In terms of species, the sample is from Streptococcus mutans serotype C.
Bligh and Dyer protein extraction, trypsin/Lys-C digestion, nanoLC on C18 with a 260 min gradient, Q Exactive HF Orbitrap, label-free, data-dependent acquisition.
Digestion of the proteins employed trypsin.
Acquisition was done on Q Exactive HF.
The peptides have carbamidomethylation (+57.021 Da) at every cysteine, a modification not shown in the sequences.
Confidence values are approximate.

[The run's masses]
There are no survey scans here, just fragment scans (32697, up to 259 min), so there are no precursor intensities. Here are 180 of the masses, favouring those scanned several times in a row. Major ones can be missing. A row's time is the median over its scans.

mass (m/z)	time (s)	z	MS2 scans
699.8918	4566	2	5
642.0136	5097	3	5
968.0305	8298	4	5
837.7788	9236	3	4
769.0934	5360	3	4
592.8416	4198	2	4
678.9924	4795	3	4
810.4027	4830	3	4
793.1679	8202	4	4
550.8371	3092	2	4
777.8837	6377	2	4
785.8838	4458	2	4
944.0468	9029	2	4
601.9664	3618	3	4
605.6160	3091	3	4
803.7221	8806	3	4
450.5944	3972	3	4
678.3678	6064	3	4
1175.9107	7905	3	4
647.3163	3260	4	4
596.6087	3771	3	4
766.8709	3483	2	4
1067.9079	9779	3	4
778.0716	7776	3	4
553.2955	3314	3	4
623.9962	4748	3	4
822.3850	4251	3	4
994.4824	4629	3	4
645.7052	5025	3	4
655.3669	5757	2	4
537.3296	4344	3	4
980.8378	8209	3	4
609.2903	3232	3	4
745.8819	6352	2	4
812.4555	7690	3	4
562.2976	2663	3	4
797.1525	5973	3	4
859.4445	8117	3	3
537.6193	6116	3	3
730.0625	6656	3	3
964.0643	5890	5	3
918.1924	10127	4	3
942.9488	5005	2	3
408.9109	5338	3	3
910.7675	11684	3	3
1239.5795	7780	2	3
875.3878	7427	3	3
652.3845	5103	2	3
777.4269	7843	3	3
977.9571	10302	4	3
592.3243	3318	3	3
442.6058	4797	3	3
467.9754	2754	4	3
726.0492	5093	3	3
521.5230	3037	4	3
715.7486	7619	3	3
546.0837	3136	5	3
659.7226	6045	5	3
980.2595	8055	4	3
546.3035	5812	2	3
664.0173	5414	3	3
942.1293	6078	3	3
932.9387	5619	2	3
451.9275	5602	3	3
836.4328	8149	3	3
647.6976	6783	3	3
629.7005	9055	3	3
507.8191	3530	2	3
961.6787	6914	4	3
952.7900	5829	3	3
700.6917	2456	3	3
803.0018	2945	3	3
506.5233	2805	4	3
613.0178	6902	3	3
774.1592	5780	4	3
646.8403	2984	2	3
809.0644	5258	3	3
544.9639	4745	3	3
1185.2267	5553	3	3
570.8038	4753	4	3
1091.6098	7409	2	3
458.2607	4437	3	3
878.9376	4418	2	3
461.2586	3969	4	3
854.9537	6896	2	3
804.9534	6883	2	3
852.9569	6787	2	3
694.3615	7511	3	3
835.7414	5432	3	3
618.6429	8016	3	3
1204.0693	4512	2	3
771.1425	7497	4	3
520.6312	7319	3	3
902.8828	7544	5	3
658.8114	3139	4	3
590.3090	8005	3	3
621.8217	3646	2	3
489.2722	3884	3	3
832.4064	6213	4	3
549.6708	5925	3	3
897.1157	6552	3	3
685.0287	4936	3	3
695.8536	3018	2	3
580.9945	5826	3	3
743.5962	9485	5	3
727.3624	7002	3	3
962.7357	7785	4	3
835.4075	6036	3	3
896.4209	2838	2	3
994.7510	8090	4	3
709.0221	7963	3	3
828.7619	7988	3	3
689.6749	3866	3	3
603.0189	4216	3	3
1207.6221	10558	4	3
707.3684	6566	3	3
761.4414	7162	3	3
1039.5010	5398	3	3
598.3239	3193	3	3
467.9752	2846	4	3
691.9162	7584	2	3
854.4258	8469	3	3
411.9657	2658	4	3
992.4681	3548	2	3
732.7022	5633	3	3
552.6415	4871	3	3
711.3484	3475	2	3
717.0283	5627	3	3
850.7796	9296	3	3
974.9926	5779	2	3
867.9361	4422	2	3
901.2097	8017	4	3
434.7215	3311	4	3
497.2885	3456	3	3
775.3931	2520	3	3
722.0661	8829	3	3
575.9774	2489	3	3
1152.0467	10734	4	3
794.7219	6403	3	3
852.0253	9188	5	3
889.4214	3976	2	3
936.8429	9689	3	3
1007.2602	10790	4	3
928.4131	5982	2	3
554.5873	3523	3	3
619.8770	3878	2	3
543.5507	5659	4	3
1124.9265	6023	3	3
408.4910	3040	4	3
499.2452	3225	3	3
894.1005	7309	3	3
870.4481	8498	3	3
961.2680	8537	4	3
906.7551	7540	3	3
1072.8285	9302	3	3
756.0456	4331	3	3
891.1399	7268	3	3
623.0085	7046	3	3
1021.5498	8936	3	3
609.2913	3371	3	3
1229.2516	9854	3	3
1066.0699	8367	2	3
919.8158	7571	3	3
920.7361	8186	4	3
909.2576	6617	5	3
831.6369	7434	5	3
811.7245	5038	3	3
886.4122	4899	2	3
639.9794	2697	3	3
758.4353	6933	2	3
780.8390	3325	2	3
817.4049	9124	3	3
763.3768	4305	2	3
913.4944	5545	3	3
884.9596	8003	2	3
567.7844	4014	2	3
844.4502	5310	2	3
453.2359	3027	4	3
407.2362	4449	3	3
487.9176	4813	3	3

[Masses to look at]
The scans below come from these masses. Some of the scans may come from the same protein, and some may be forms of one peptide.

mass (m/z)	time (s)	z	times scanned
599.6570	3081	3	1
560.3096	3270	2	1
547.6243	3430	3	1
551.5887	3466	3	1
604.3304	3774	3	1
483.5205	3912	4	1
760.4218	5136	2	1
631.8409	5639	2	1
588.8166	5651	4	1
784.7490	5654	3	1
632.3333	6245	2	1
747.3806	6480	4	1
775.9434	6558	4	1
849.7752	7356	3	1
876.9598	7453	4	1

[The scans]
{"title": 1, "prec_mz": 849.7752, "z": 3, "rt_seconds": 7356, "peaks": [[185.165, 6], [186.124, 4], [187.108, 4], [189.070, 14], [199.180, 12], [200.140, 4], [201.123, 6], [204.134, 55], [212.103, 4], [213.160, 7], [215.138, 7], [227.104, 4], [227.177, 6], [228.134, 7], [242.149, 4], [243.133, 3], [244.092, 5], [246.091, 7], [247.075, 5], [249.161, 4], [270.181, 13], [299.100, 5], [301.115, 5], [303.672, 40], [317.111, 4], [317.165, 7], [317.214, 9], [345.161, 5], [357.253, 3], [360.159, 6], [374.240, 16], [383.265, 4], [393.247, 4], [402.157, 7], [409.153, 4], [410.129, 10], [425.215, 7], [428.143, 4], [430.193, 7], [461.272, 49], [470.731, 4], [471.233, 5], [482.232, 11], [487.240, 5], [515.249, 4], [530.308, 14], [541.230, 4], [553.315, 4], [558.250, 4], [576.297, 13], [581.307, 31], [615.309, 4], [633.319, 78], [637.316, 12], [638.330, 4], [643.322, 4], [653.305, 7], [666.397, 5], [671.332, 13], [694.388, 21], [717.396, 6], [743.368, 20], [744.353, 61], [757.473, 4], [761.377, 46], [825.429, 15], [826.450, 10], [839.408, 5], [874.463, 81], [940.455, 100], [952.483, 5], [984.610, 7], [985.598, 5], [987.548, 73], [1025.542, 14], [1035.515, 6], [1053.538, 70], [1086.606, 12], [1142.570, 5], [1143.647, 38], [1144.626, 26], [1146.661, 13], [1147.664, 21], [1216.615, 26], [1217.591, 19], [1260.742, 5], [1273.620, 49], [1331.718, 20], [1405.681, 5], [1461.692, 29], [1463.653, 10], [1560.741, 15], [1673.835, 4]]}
Assignment: TSVHGVLMDIYGMGVLIQGDSGIGK
Probability correct: 90%
Lower-ranked matches: none close
Source protein: HPr kinase/phosphorylase (hprK, Q9ZA56)
What each peak is: 185.165 -> VL-CO internal, 186.124 -> y2-H2O, 187.108 -> y2-NH3, 189.070 -> GM internal, 199.180 -> LI-CO internal, 204.134 -> y2, 213.160 -> VL internal, 227.177 -> LI internal, 228.134 -> GIG internal, 242.149 -> IQ internal, 246.091 -> GMG internal, 247.075 -> MD internal, 270.181 -> GVL internal, 301.115 -> QGD internal, 317.111 -> GDSG internal, 317.165 -> y7(2+), 317.214 -> y3, 345.161 -> GMGV internal, 360.159 -> LMD internal, 374.240 -> y4, 383.265 -> GVLI internal, 409.153 -> YGMG internal, 425.215 -> b4, 461.272 -> y5, 470.731 -> b9(2+), 482.232 -> b5, 576.297 -> y6, 581.307 -> b6, 615.309 -> y7-H2O, 633.319 -> y7, 637.316 -> b12(2+), 666.397 -> a7, 694.388 -> b7, 743.368 -> y8-H2O, 744.353 -> y8-NH3, 761.377 -> y8, 825.429 -> b8, 874.463 -> y9, 940.455 -> b9, 987.548 -> y10, 1025.542 -> a10, 1053.538 -> b10, 1086.606 -> y11, 1143.647 -> y12, 1216.615 -> b11, 1273.620 -> b12, 1461.692 -> b14, 1560.741 -> b15, 1673.835 -> b16

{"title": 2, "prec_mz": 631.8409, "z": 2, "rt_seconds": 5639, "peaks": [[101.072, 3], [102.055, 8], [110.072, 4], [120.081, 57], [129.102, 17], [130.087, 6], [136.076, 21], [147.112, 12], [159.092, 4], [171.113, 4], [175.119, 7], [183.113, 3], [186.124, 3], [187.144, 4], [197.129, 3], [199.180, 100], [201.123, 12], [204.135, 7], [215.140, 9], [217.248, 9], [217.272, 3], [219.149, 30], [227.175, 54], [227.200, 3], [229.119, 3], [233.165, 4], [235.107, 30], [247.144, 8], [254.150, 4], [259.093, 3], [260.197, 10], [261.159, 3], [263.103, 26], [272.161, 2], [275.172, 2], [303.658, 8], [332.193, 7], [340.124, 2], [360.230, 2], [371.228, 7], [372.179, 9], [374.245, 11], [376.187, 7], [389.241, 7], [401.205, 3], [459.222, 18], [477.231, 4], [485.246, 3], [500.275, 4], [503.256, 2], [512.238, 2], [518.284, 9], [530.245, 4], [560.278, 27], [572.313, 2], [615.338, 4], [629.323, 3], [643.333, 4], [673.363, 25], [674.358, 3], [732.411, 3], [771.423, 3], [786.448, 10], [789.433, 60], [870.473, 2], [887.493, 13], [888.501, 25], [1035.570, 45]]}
Assignment: DFLTILGGNGAGK
Probability correct: 99%
Lower-ranked matches: none close
Source protein: ABC transporter ATP-binding protein (IGS65_001430, A0AAX1K469)
What each peak is: 120.081 -> imm(F), 129.102 -> y1-H2O, 130.087 -> y1-NH3, 147.112 -> y1, 186.124 -> y2-H2O, 204.135 -> y2, 235.107 -> a2, 263.103 -> b2, 275.172 -> y3, 332.193 -> y4, 376.187 -> b3, 459.222 -> b4-H2O, 477.231 -> b4, 503.256 -> y6, 560.278 -> y7, 572.313 -> b5-H2O, 673.363 -> y8, 786.448 -> y9, 870.473 -> y10-NH3, 887.493 -> y10

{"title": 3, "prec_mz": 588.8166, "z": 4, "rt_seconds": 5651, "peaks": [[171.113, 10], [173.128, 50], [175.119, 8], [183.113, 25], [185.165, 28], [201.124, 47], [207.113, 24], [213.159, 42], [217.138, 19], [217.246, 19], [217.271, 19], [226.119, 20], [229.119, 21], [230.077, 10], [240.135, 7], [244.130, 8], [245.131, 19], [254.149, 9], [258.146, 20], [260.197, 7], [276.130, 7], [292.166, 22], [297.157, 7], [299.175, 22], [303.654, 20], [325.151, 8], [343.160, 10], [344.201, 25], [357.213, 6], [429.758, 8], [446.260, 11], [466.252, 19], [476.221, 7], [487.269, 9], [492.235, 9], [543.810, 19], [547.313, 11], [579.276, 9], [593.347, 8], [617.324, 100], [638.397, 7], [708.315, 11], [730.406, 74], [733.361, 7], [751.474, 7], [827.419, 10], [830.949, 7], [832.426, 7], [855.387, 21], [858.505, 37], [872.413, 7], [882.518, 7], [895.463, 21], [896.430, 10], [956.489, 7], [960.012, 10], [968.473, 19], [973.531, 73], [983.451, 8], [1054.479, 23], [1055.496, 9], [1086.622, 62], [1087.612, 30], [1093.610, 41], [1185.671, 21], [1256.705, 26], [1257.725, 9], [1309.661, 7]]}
Assignment: ISAYKEEFQAVIDKIGNGLEK
Probability correct: 99%
Lower-ranked matches: none close
Source protein: ABC transporter ATP-binding protein (IGS65_001430, A0AAX1K469)
What each peak is: 171.113 -> AV internal, 173.128 -> a2, 183.113 -> b2-H2O, 185.165 -> VI-CO internal, 201.124 -> b2, 213.159 -> VI internal, 229.119 -> ID internal, 244.130 -> DK internal, 254.149 -> b3-H2O, 258.146 -> y2-H2O, 292.166 -> YK internal, 357.213 -> IDK internal, 429.758 -> y8(2+), 446.260 -> y4, 476.221 -> b8-NH3(2+), 487.269 -> y9(2+), 543.810 -> y10(2+), 593.347 -> y11(2+), 617.324 -> y6, 730.406 -> y7, 830.949 -> y15(2+), 858.505 -> y8, 895.463 -> y16(2+), 956.489 -> y9-NH3, 968.473 -> b8, 973.531 -> y9, 1086.622 -> y10, 1185.671 -> y11, 1256.705 -> y12

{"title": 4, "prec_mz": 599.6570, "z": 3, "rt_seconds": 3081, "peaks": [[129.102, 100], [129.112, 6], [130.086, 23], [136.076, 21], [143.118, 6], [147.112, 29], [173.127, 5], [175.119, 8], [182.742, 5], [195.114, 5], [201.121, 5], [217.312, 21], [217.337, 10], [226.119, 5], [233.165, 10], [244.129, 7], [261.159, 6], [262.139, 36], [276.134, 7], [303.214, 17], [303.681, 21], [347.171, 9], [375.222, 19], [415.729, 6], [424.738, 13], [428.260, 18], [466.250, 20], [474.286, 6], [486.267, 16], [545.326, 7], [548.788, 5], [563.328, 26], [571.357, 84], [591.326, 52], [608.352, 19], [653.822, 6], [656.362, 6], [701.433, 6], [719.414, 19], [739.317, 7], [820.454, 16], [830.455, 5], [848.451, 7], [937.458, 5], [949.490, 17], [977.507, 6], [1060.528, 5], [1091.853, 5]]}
Assignment: RISAYKEEFQAVIDK
Probability correct: 99%
Lower-ranked matches: none close
Source protein: ABC transporter ATP-binding protein (IGS65_001430, A0AAX1K469)
What each peak is: 129.102 -> y1-H2O, 129.112 -> a1, 130.086 -> y1-NH3, 136.076 -> imm(Y), 147.112 -> y1, 173.127 -> IS-CO internal, 201.121 -> IS internal, 244.129 -> y2-H2O, 262.139 -> y2, 276.134 -> FQ internal, 347.171 -> FQA internal, 375.222 -> y3, 415.729 -> b7-H2O(2+), 424.738 -> b7(2+), 428.260 -> b4, 466.250 -> y8-H2O(2+), 474.286 -> y4, 545.326 -> y5, 563.328 -> a5, 591.326 -> b5, 653.822 -> b11-NH3(2+), 656.362 -> y6-NH3, 719.414 -> b6, 820.454 -> y7, 830.455 -> b7-H2O, 848.451 -> b7, 949.490 -> y8, 977.507 -> b8, 1060.528 -> y9-H2O

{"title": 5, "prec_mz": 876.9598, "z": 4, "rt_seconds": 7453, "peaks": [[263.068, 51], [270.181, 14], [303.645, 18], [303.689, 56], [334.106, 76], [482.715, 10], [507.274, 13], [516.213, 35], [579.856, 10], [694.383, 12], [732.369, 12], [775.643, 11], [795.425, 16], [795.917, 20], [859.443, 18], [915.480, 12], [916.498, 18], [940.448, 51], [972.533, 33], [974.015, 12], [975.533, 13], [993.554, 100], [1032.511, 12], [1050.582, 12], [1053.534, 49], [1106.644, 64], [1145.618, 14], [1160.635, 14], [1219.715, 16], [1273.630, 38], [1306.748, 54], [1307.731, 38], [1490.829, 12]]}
Assignment: TSVHGVLMDIYGMGVLIQGDSGIGKSETGLELVK picked at isotope +1
Probability correct: 90%
Lower-ranked matches: none close
Source protein: HPr kinase/phosphorylase (hprK, Q9ZA56)
What each peak is: 270.181 -> GVL internal, 694.383 -> b7, 795.425 -> y16(2+), 859.443 -> y17(2+), 940.448 -> b9, 972.533 -> y19(2+), 975.533 -> y9, 1050.582 -> y21(2+), 1053.534 -> b10, 1160.635 -> y11, 1273.630 -> b12

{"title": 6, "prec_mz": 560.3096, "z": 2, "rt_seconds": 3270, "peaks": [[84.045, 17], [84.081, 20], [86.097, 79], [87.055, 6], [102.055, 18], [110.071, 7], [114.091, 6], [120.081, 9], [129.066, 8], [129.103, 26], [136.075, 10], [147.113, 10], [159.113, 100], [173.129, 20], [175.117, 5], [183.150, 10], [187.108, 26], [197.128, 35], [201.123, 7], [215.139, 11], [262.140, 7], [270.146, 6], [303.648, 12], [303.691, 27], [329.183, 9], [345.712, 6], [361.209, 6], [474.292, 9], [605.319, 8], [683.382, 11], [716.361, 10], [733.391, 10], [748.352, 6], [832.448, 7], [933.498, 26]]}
Assignment: SVTVQMLVDK
Probability correct: 99%
Lower-ranked matches: none close
Source protein: HPr kinase/phosphorylase (hprK, Q9ZA56)
What each peak is: 84.045 -> imm(Q-NH3), 84.081 -> imm(K-NH3), 86.097 -> imm(L/I), 129.103 -> y1-H2O, 147.113 -> y1, 159.113 -> a2, 173.129 -> VT-CO internal, 187.108 -> b2, 201.123 -> VT internal, 262.140 -> y2, 270.146 -> b3-H2O, 329.183 -> TVQ internal, 361.209 -> y3, 474.292 -> y4, 716.361 -> y6-NH3, 733.391 -> y6, 832.448 -> y7, 933.498 -> y8

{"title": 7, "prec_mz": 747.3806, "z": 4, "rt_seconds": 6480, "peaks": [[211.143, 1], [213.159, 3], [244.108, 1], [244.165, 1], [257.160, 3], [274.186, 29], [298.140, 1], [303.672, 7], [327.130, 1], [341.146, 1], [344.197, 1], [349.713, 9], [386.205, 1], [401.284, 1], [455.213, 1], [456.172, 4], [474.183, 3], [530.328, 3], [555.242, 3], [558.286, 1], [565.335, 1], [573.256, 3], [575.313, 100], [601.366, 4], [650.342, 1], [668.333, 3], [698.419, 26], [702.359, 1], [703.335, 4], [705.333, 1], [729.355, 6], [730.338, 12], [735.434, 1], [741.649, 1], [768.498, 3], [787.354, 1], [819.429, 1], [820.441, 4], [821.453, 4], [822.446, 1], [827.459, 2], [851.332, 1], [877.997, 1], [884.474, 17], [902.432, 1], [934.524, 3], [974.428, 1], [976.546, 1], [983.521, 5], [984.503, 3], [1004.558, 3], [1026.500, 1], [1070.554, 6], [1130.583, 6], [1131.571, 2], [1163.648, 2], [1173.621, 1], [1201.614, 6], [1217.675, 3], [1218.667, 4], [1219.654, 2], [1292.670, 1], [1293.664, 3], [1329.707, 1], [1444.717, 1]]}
Assignment: LVADDRVDVFAKDEETLWGEPAEILR
Probability correct: 90%
Lower-ranked matches: none close
Source protein: HPr kinase/phosphorylase (hprK, Q9ZA56)
What each peak is: 213.159 -> b2, 298.140 -> EPA internal, 349.713 -> y6(2+), 401.284 -> y3, 530.328 -> y4, 601.366 -> y5, 698.419 -> y6, 827.459 -> y7, 884.474 -> y8, 902.432 -> b16(2+), 983.521 -> b9, 1070.554 -> y9, 1130.583 -> b10, 1173.621 -> a11, 1201.614 -> b11, 1329.707 -> b12, 1444.717 -> b13

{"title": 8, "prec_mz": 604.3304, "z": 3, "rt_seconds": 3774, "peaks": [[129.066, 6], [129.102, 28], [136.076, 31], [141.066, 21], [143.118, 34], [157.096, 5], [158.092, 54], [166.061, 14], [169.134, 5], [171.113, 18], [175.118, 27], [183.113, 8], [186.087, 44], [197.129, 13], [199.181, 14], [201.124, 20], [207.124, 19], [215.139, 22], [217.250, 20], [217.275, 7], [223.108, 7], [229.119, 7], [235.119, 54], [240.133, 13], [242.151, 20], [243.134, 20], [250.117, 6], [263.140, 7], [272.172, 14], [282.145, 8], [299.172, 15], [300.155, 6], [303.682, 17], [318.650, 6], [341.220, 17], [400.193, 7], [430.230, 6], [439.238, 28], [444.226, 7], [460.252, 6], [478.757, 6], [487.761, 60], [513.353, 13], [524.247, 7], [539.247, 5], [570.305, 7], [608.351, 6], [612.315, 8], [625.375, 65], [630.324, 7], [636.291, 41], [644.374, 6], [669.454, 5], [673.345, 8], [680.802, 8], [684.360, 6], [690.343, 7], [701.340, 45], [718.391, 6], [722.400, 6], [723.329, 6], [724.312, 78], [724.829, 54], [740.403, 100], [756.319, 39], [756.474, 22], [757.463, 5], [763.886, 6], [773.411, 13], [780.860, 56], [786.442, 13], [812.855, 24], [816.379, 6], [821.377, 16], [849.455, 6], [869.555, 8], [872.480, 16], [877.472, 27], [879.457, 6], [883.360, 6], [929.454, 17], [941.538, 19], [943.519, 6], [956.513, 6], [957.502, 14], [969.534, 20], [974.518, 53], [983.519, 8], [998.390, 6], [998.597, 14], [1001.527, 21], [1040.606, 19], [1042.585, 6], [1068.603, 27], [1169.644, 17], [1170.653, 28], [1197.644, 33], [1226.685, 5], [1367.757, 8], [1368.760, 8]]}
Assignment: LGNGNEDIELSGVKIPR
Probability correct: 90%
Lower-ranked matches: none close
Source protein: HPr kinase/phosphorylase (hprK, Q9ZA56)
What each peak is: 143.118 -> a2, 158.092 -> y1-NH3, 171.113 -> b2, 175.118 -> y1, 272.172 -> y2, 513.353 -> y4, 756.474 -> y7, 849.455 -> y16(2+), 869.555 -> y8, 998.597 -> y9
Probable second peptide in the scan: QRIDGMIDCSPFGCR, charge 3, m/z 604.60; its peaks: 636.291 -> y5, 701.340 -> b6, 723.329 -> y6, 883.360 -> y7, 929.454 -> b8

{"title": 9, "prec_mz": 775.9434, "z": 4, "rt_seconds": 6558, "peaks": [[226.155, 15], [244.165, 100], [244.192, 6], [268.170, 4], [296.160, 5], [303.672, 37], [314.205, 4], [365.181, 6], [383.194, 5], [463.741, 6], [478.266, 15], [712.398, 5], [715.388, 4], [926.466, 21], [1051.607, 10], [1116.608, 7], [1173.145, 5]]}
Assignment: QALSLLMATIKRPELLLLDEHTAALDPK
Probability correct: 60%
Lower-ranked matches: none close
Source protein: ABC transporter ATP-binding protein (IGS65_001430, A0AAX1K469), if the peptide is right
What each peak is: 226.155 -> y2-H2O, 244.165 -> y2, 296.160 -> b3-NH3, 314.205 -> LSL internal, 383.194 -> b4-NH3, 715.388 -> y7, 1051.607 -> b19-H2O(2+)

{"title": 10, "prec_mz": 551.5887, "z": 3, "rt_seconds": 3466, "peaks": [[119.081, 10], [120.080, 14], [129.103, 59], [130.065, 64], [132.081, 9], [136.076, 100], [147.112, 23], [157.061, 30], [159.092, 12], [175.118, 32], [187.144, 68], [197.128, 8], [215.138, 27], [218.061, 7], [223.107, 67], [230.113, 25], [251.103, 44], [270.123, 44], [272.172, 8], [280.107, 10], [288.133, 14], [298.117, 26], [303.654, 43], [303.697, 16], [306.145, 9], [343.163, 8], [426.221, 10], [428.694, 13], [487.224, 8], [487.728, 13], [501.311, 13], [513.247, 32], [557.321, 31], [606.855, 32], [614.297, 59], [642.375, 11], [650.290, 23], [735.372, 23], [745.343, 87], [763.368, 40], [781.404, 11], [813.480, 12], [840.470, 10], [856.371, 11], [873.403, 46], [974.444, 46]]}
Assignment: EWSYLTQMTSHNR
Probability correct: 99%
Lower-ranked matches: none close
Source protein: HPr kinase/phosphorylase (hprK, Q9ZA56)
What each peak is: 136.076 -> imm(Y), 159.092 -> imm(W), 175.118 -> y1, 288.133 -> a2, 298.117 -> b2-H2O, 426.221 -> y3, 428.694 -> y7-NH3(2+), 487.728 -> y8(2+), 513.247 -> y4, 614.297 -> y5, 745.343 -> y6, 856.371 -> y7-NH3, 873.403 -> y7, 974.444 -> y8

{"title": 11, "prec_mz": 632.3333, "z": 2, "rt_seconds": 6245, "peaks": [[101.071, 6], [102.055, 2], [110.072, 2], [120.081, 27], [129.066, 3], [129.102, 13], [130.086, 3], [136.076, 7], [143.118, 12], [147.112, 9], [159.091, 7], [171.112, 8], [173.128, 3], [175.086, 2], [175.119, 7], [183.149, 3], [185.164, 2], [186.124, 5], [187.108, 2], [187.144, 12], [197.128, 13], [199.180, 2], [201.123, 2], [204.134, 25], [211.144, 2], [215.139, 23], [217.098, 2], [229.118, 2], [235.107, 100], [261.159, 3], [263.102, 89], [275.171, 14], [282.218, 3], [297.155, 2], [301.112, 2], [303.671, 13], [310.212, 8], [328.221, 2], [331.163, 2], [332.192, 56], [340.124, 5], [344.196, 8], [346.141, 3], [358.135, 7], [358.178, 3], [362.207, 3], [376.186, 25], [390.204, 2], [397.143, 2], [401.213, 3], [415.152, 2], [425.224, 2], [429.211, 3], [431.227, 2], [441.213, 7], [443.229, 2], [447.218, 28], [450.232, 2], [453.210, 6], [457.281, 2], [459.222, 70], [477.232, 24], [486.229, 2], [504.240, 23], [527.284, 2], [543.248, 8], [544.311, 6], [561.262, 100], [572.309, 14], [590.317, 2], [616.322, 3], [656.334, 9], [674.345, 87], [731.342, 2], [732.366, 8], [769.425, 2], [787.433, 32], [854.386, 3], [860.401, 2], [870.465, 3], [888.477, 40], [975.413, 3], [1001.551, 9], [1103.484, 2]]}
Against scan 2, this peptide measures about 0.98 Da heavier. The peaks in common include that scan's b2, b3, b4, y1, y2, y3 and y4. Shifted by that mass: scan 2's y6 to 504.240, y7 to 561.262, y8 to 674.345, y9 to 787.433, y10 to 888.477.
Assignment: DFLTILGGN(deam)GAGK
Probability correct: 99%
Lower-ranked matches: none close
Source protein: ABC transporter ATP-binding protein (IGS65_001430, A0AAX1K469)
What each peak is: 101.071 -> GA-CO internal, 120.081 -> imm(F), 129.066 -> GA internal, 129.102 -> y1-H2O, 130.086 -> y1-NH3, 143.118 -> LG-CO internal, 147.112 -> y1, 171.112 -> LG internal, 186.124 -> y2-H2O, 187.108 -> y2-NH3, 187.144 -> LT-CO internal, 197.128 -> LT-H2O internal, 204.134 -> y2, 215.139 -> LT internal, 235.107 -> a2, 261.159 -> FL internal, 263.102 -> b2, 275.171 -> y3, 301.112 -> GN(deam)GA internal, 310.212 -> LTI-H2O internal, 328.221 -> LTI internal, 332.192 -> y4, 344.196 -> FLT-H2O internal, 358.178 -> b3-H2O, 362.207 -> FLT internal, 376.186 -> b3, 447.218 -> y5, 459.222 -> b4-H2O, 477.232 -> b4, 504.240 -> y6, 561.262 -> y7, 572.309 -> b5-H2O, 590.317 -> b5, 674.345 -> y8, 787.433 -> y9, 870.465 -> y10-H2O, 888.477 -> y10, 1001.551 -> y11

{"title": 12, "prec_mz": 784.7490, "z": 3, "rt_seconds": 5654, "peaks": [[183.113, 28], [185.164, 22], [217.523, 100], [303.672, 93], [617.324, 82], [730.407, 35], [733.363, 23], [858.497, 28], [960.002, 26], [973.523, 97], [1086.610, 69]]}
The same neutral mass as scan 3, at another charge and at about the same time. The peaks in common include scan 3's y6, y7, y8, y9 and y10.
Assignment: ISAYKEEFQAVIDKIGNGLEK
Probability correct: 90%
Lower-ranked matches: none close
Source protein: ABC transporter ATP-binding protein (IGS65_001430, A0AAX1K469)
What each peak is: 183.113 -> b2-H2O, 617.324 -> y6, 730.407 -> y7, 858.497 -> y8, 973.523 -> y9, 1086.610 -> y10

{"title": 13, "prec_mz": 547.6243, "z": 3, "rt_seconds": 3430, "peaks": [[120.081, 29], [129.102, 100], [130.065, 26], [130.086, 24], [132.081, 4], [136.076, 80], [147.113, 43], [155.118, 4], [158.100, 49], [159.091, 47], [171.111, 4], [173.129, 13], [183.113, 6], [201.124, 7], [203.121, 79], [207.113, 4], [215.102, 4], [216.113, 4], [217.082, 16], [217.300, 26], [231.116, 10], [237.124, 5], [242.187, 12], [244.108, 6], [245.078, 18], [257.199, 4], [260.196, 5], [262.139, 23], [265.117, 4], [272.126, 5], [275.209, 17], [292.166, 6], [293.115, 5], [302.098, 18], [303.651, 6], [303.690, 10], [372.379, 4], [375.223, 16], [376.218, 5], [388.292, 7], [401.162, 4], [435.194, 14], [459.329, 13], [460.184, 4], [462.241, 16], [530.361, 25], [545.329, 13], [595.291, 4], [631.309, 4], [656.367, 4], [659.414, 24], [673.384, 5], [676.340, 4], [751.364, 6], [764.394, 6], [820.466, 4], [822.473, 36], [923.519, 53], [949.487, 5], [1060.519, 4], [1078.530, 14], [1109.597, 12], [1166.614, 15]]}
Against scan 4, the neutral mass is about 156.10 Da lighter. The peaks in common include that scan's y1, y2, y3, y5, y7 and y8.
Assignment: ISAYKEEFQAVIDK
Probability correct: 99%
Lower-ranked matches: none close
Source protein: ABC transporter ATP-binding protein (IGS65_001430, A0AAX1K469)
What each peak is: 120.081 -> imm(F), 129.102 -> y1-H2O, 130.086 -> y1-NH3, 136.076 -> imm(Y), 147.113 -> y1, 173.129 -> a2, 183.113 -> b2-H2O, 201.124 -> b2, 262.139 -> y2, 375.223 -> y3, 545.329 -> y5, 656.367 -> y6-NH3, 673.384 -> y6, 676.340 -> y11-H2O(2+), 764.394 -> y13(2+), 820.466 -> y7, 949.487 -> y8, 1060.519 -> y9-H2O, 1078.530 -> y9
Probable second peptide in the scan: MVDEGWTYEAALKK, charge 3, m/z 547.61; its peaks: 231.116 -> b2, 275.209 -> y2, 388.292 -> y3, 459.329 -> y4, 822.473 -> y7, 923.519 -> y8, 1109.597 -> y9, 1166.614 -> y10

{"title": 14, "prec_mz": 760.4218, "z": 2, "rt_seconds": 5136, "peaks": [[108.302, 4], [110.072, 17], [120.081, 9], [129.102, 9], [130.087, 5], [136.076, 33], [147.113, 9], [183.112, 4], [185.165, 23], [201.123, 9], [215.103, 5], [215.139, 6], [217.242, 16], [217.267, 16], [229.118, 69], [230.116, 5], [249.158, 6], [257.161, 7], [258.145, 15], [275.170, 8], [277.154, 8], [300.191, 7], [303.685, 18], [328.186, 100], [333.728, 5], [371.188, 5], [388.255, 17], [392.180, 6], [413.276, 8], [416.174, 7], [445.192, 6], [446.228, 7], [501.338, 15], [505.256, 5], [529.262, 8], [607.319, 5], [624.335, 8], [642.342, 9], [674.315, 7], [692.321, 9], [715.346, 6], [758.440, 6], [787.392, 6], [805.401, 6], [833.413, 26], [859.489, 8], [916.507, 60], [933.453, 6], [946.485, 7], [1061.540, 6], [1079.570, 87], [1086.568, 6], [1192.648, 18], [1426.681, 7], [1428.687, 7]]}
Assignment: LDVIYGTQELLQK
Probability correct: 99%
Lower-ranked matches: none close
Source protein: HPr kinase/phosphorylase (hprK, Q9ZA56)
What each peak is: 129.102 -> y1-H2O, 130.087 -> y1-NH3, 136.076 -> imm(Y), 147.113 -> y1, 201.123 -> a2, 215.103 -> DV internal, 229.118 -> b2, 249.158 -> IY-CO internal, 257.161 -> y2-H2O, 258.145 -> y2-NH3, 275.170 -> y2, 277.154 -> IY internal, 300.191 -> a3, 328.186 -> b3, 388.255 -> y3, 416.174 -> GTQE internal, 501.338 -> y4, 758.440 -> y6, 859.489 -> y7, 916.507 -> y8, 1079.570 -> y9, 1192.648 -> y10

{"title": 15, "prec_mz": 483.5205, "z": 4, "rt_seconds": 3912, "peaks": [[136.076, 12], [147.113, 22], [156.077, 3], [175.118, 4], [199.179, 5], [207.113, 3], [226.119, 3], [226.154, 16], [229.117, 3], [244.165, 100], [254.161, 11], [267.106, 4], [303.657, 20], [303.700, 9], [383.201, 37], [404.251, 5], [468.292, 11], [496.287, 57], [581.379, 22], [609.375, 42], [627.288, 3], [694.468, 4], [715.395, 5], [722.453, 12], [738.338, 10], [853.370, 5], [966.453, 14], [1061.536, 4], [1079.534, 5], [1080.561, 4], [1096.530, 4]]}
Assignment: RPELLLLDEHTAALDPK
Probability correct: 99%
Lower-ranked matches: none close
Source protein: ABC transporter ATP-binding protein (IGS65_001430, A0AAX1K469)
What each peak is: 147.113 -> y1, 226.154 -> y2-H2O, 229.117 -> LD internal, 244.165 -> y2, 254.161 -> b2, 267.106 -> EH internal, 383.201 -> b3, 468.292 -> a4, 496.287 -> b4, 581.379 -> a5, 609.375 -> b5, 715.395 -> y7, 722.453 -> b6, 1096.530 -> y10

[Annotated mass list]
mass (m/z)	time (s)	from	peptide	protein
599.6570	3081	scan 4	RISAYKEEFQAVIDK	ABC transporter ATP-binding protein (A0AAX1K469)
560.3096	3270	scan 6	SVTVQMLVDK	hprK
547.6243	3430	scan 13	ISAYKEEFQAVIDK	ABC transporter ATP-binding protein (A0AAX1K469)
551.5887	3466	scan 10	EWSYLTQMTSHNR	hprK
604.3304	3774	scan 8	LGNGNEDIELSGVKIPR	hprK
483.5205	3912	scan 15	RPELLLLDEHTAALDPK	ABC transporter ATP-binding protein (A0AAX1K469)
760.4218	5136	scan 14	LDVIYGTQELLQK	hprK
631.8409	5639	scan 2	DFLTILGGNGAGK	ABC transporter ATP-binding protein (A0AAX1K469)
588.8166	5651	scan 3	ISAYKEEFQAVIDKIGNGLEK	ABC transporter ATP-binding protein (A0AAX1K469)
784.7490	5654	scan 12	ISAYKEEFQAVIDKIGNGLEK	ABC transporter ATP-binding protein (A0AAX1K469)
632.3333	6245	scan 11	DFLTILGGN(deam)GAGK	ABC transporter ATP-binding protein (A0AAX1K469)
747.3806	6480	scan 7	LVADDRVDVFAKDEETLWGEPAEILR	hprK
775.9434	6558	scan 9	QALSLLMATIKRPELLLLDEHTAALDPK (uncertain)	ABC transporter ATP-binding protein (A0AAX1K469), if the peptide is right
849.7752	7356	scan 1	TSVHGVLMDIYGMGVLIQGDSGIGK	hprK
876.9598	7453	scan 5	TSVHGVLMDIYGMGVLIQGDSGIGKSETGLELVK picked at isotope +1	hprK

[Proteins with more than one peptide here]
- Scans 1, 5, 6, 7, 8, 10 and 14: 7 peptides of HPr kinase/phosphorylase (hprK, Q9ZA56). These scans cover residues 2-11, 14-26, 59-71, 135-168, 173-198 and 244-260 of its 311 residues.
- Scans 2, 3, 4, 11, 12, 13 and 15: 5 peptides of ABC transporter ATP-binding protein (IGS65_001430, A0AAX1K469). These scans cover residues 36-48, 122-143 and 169-185 of its 252 residues. Scan 9 may belong here too.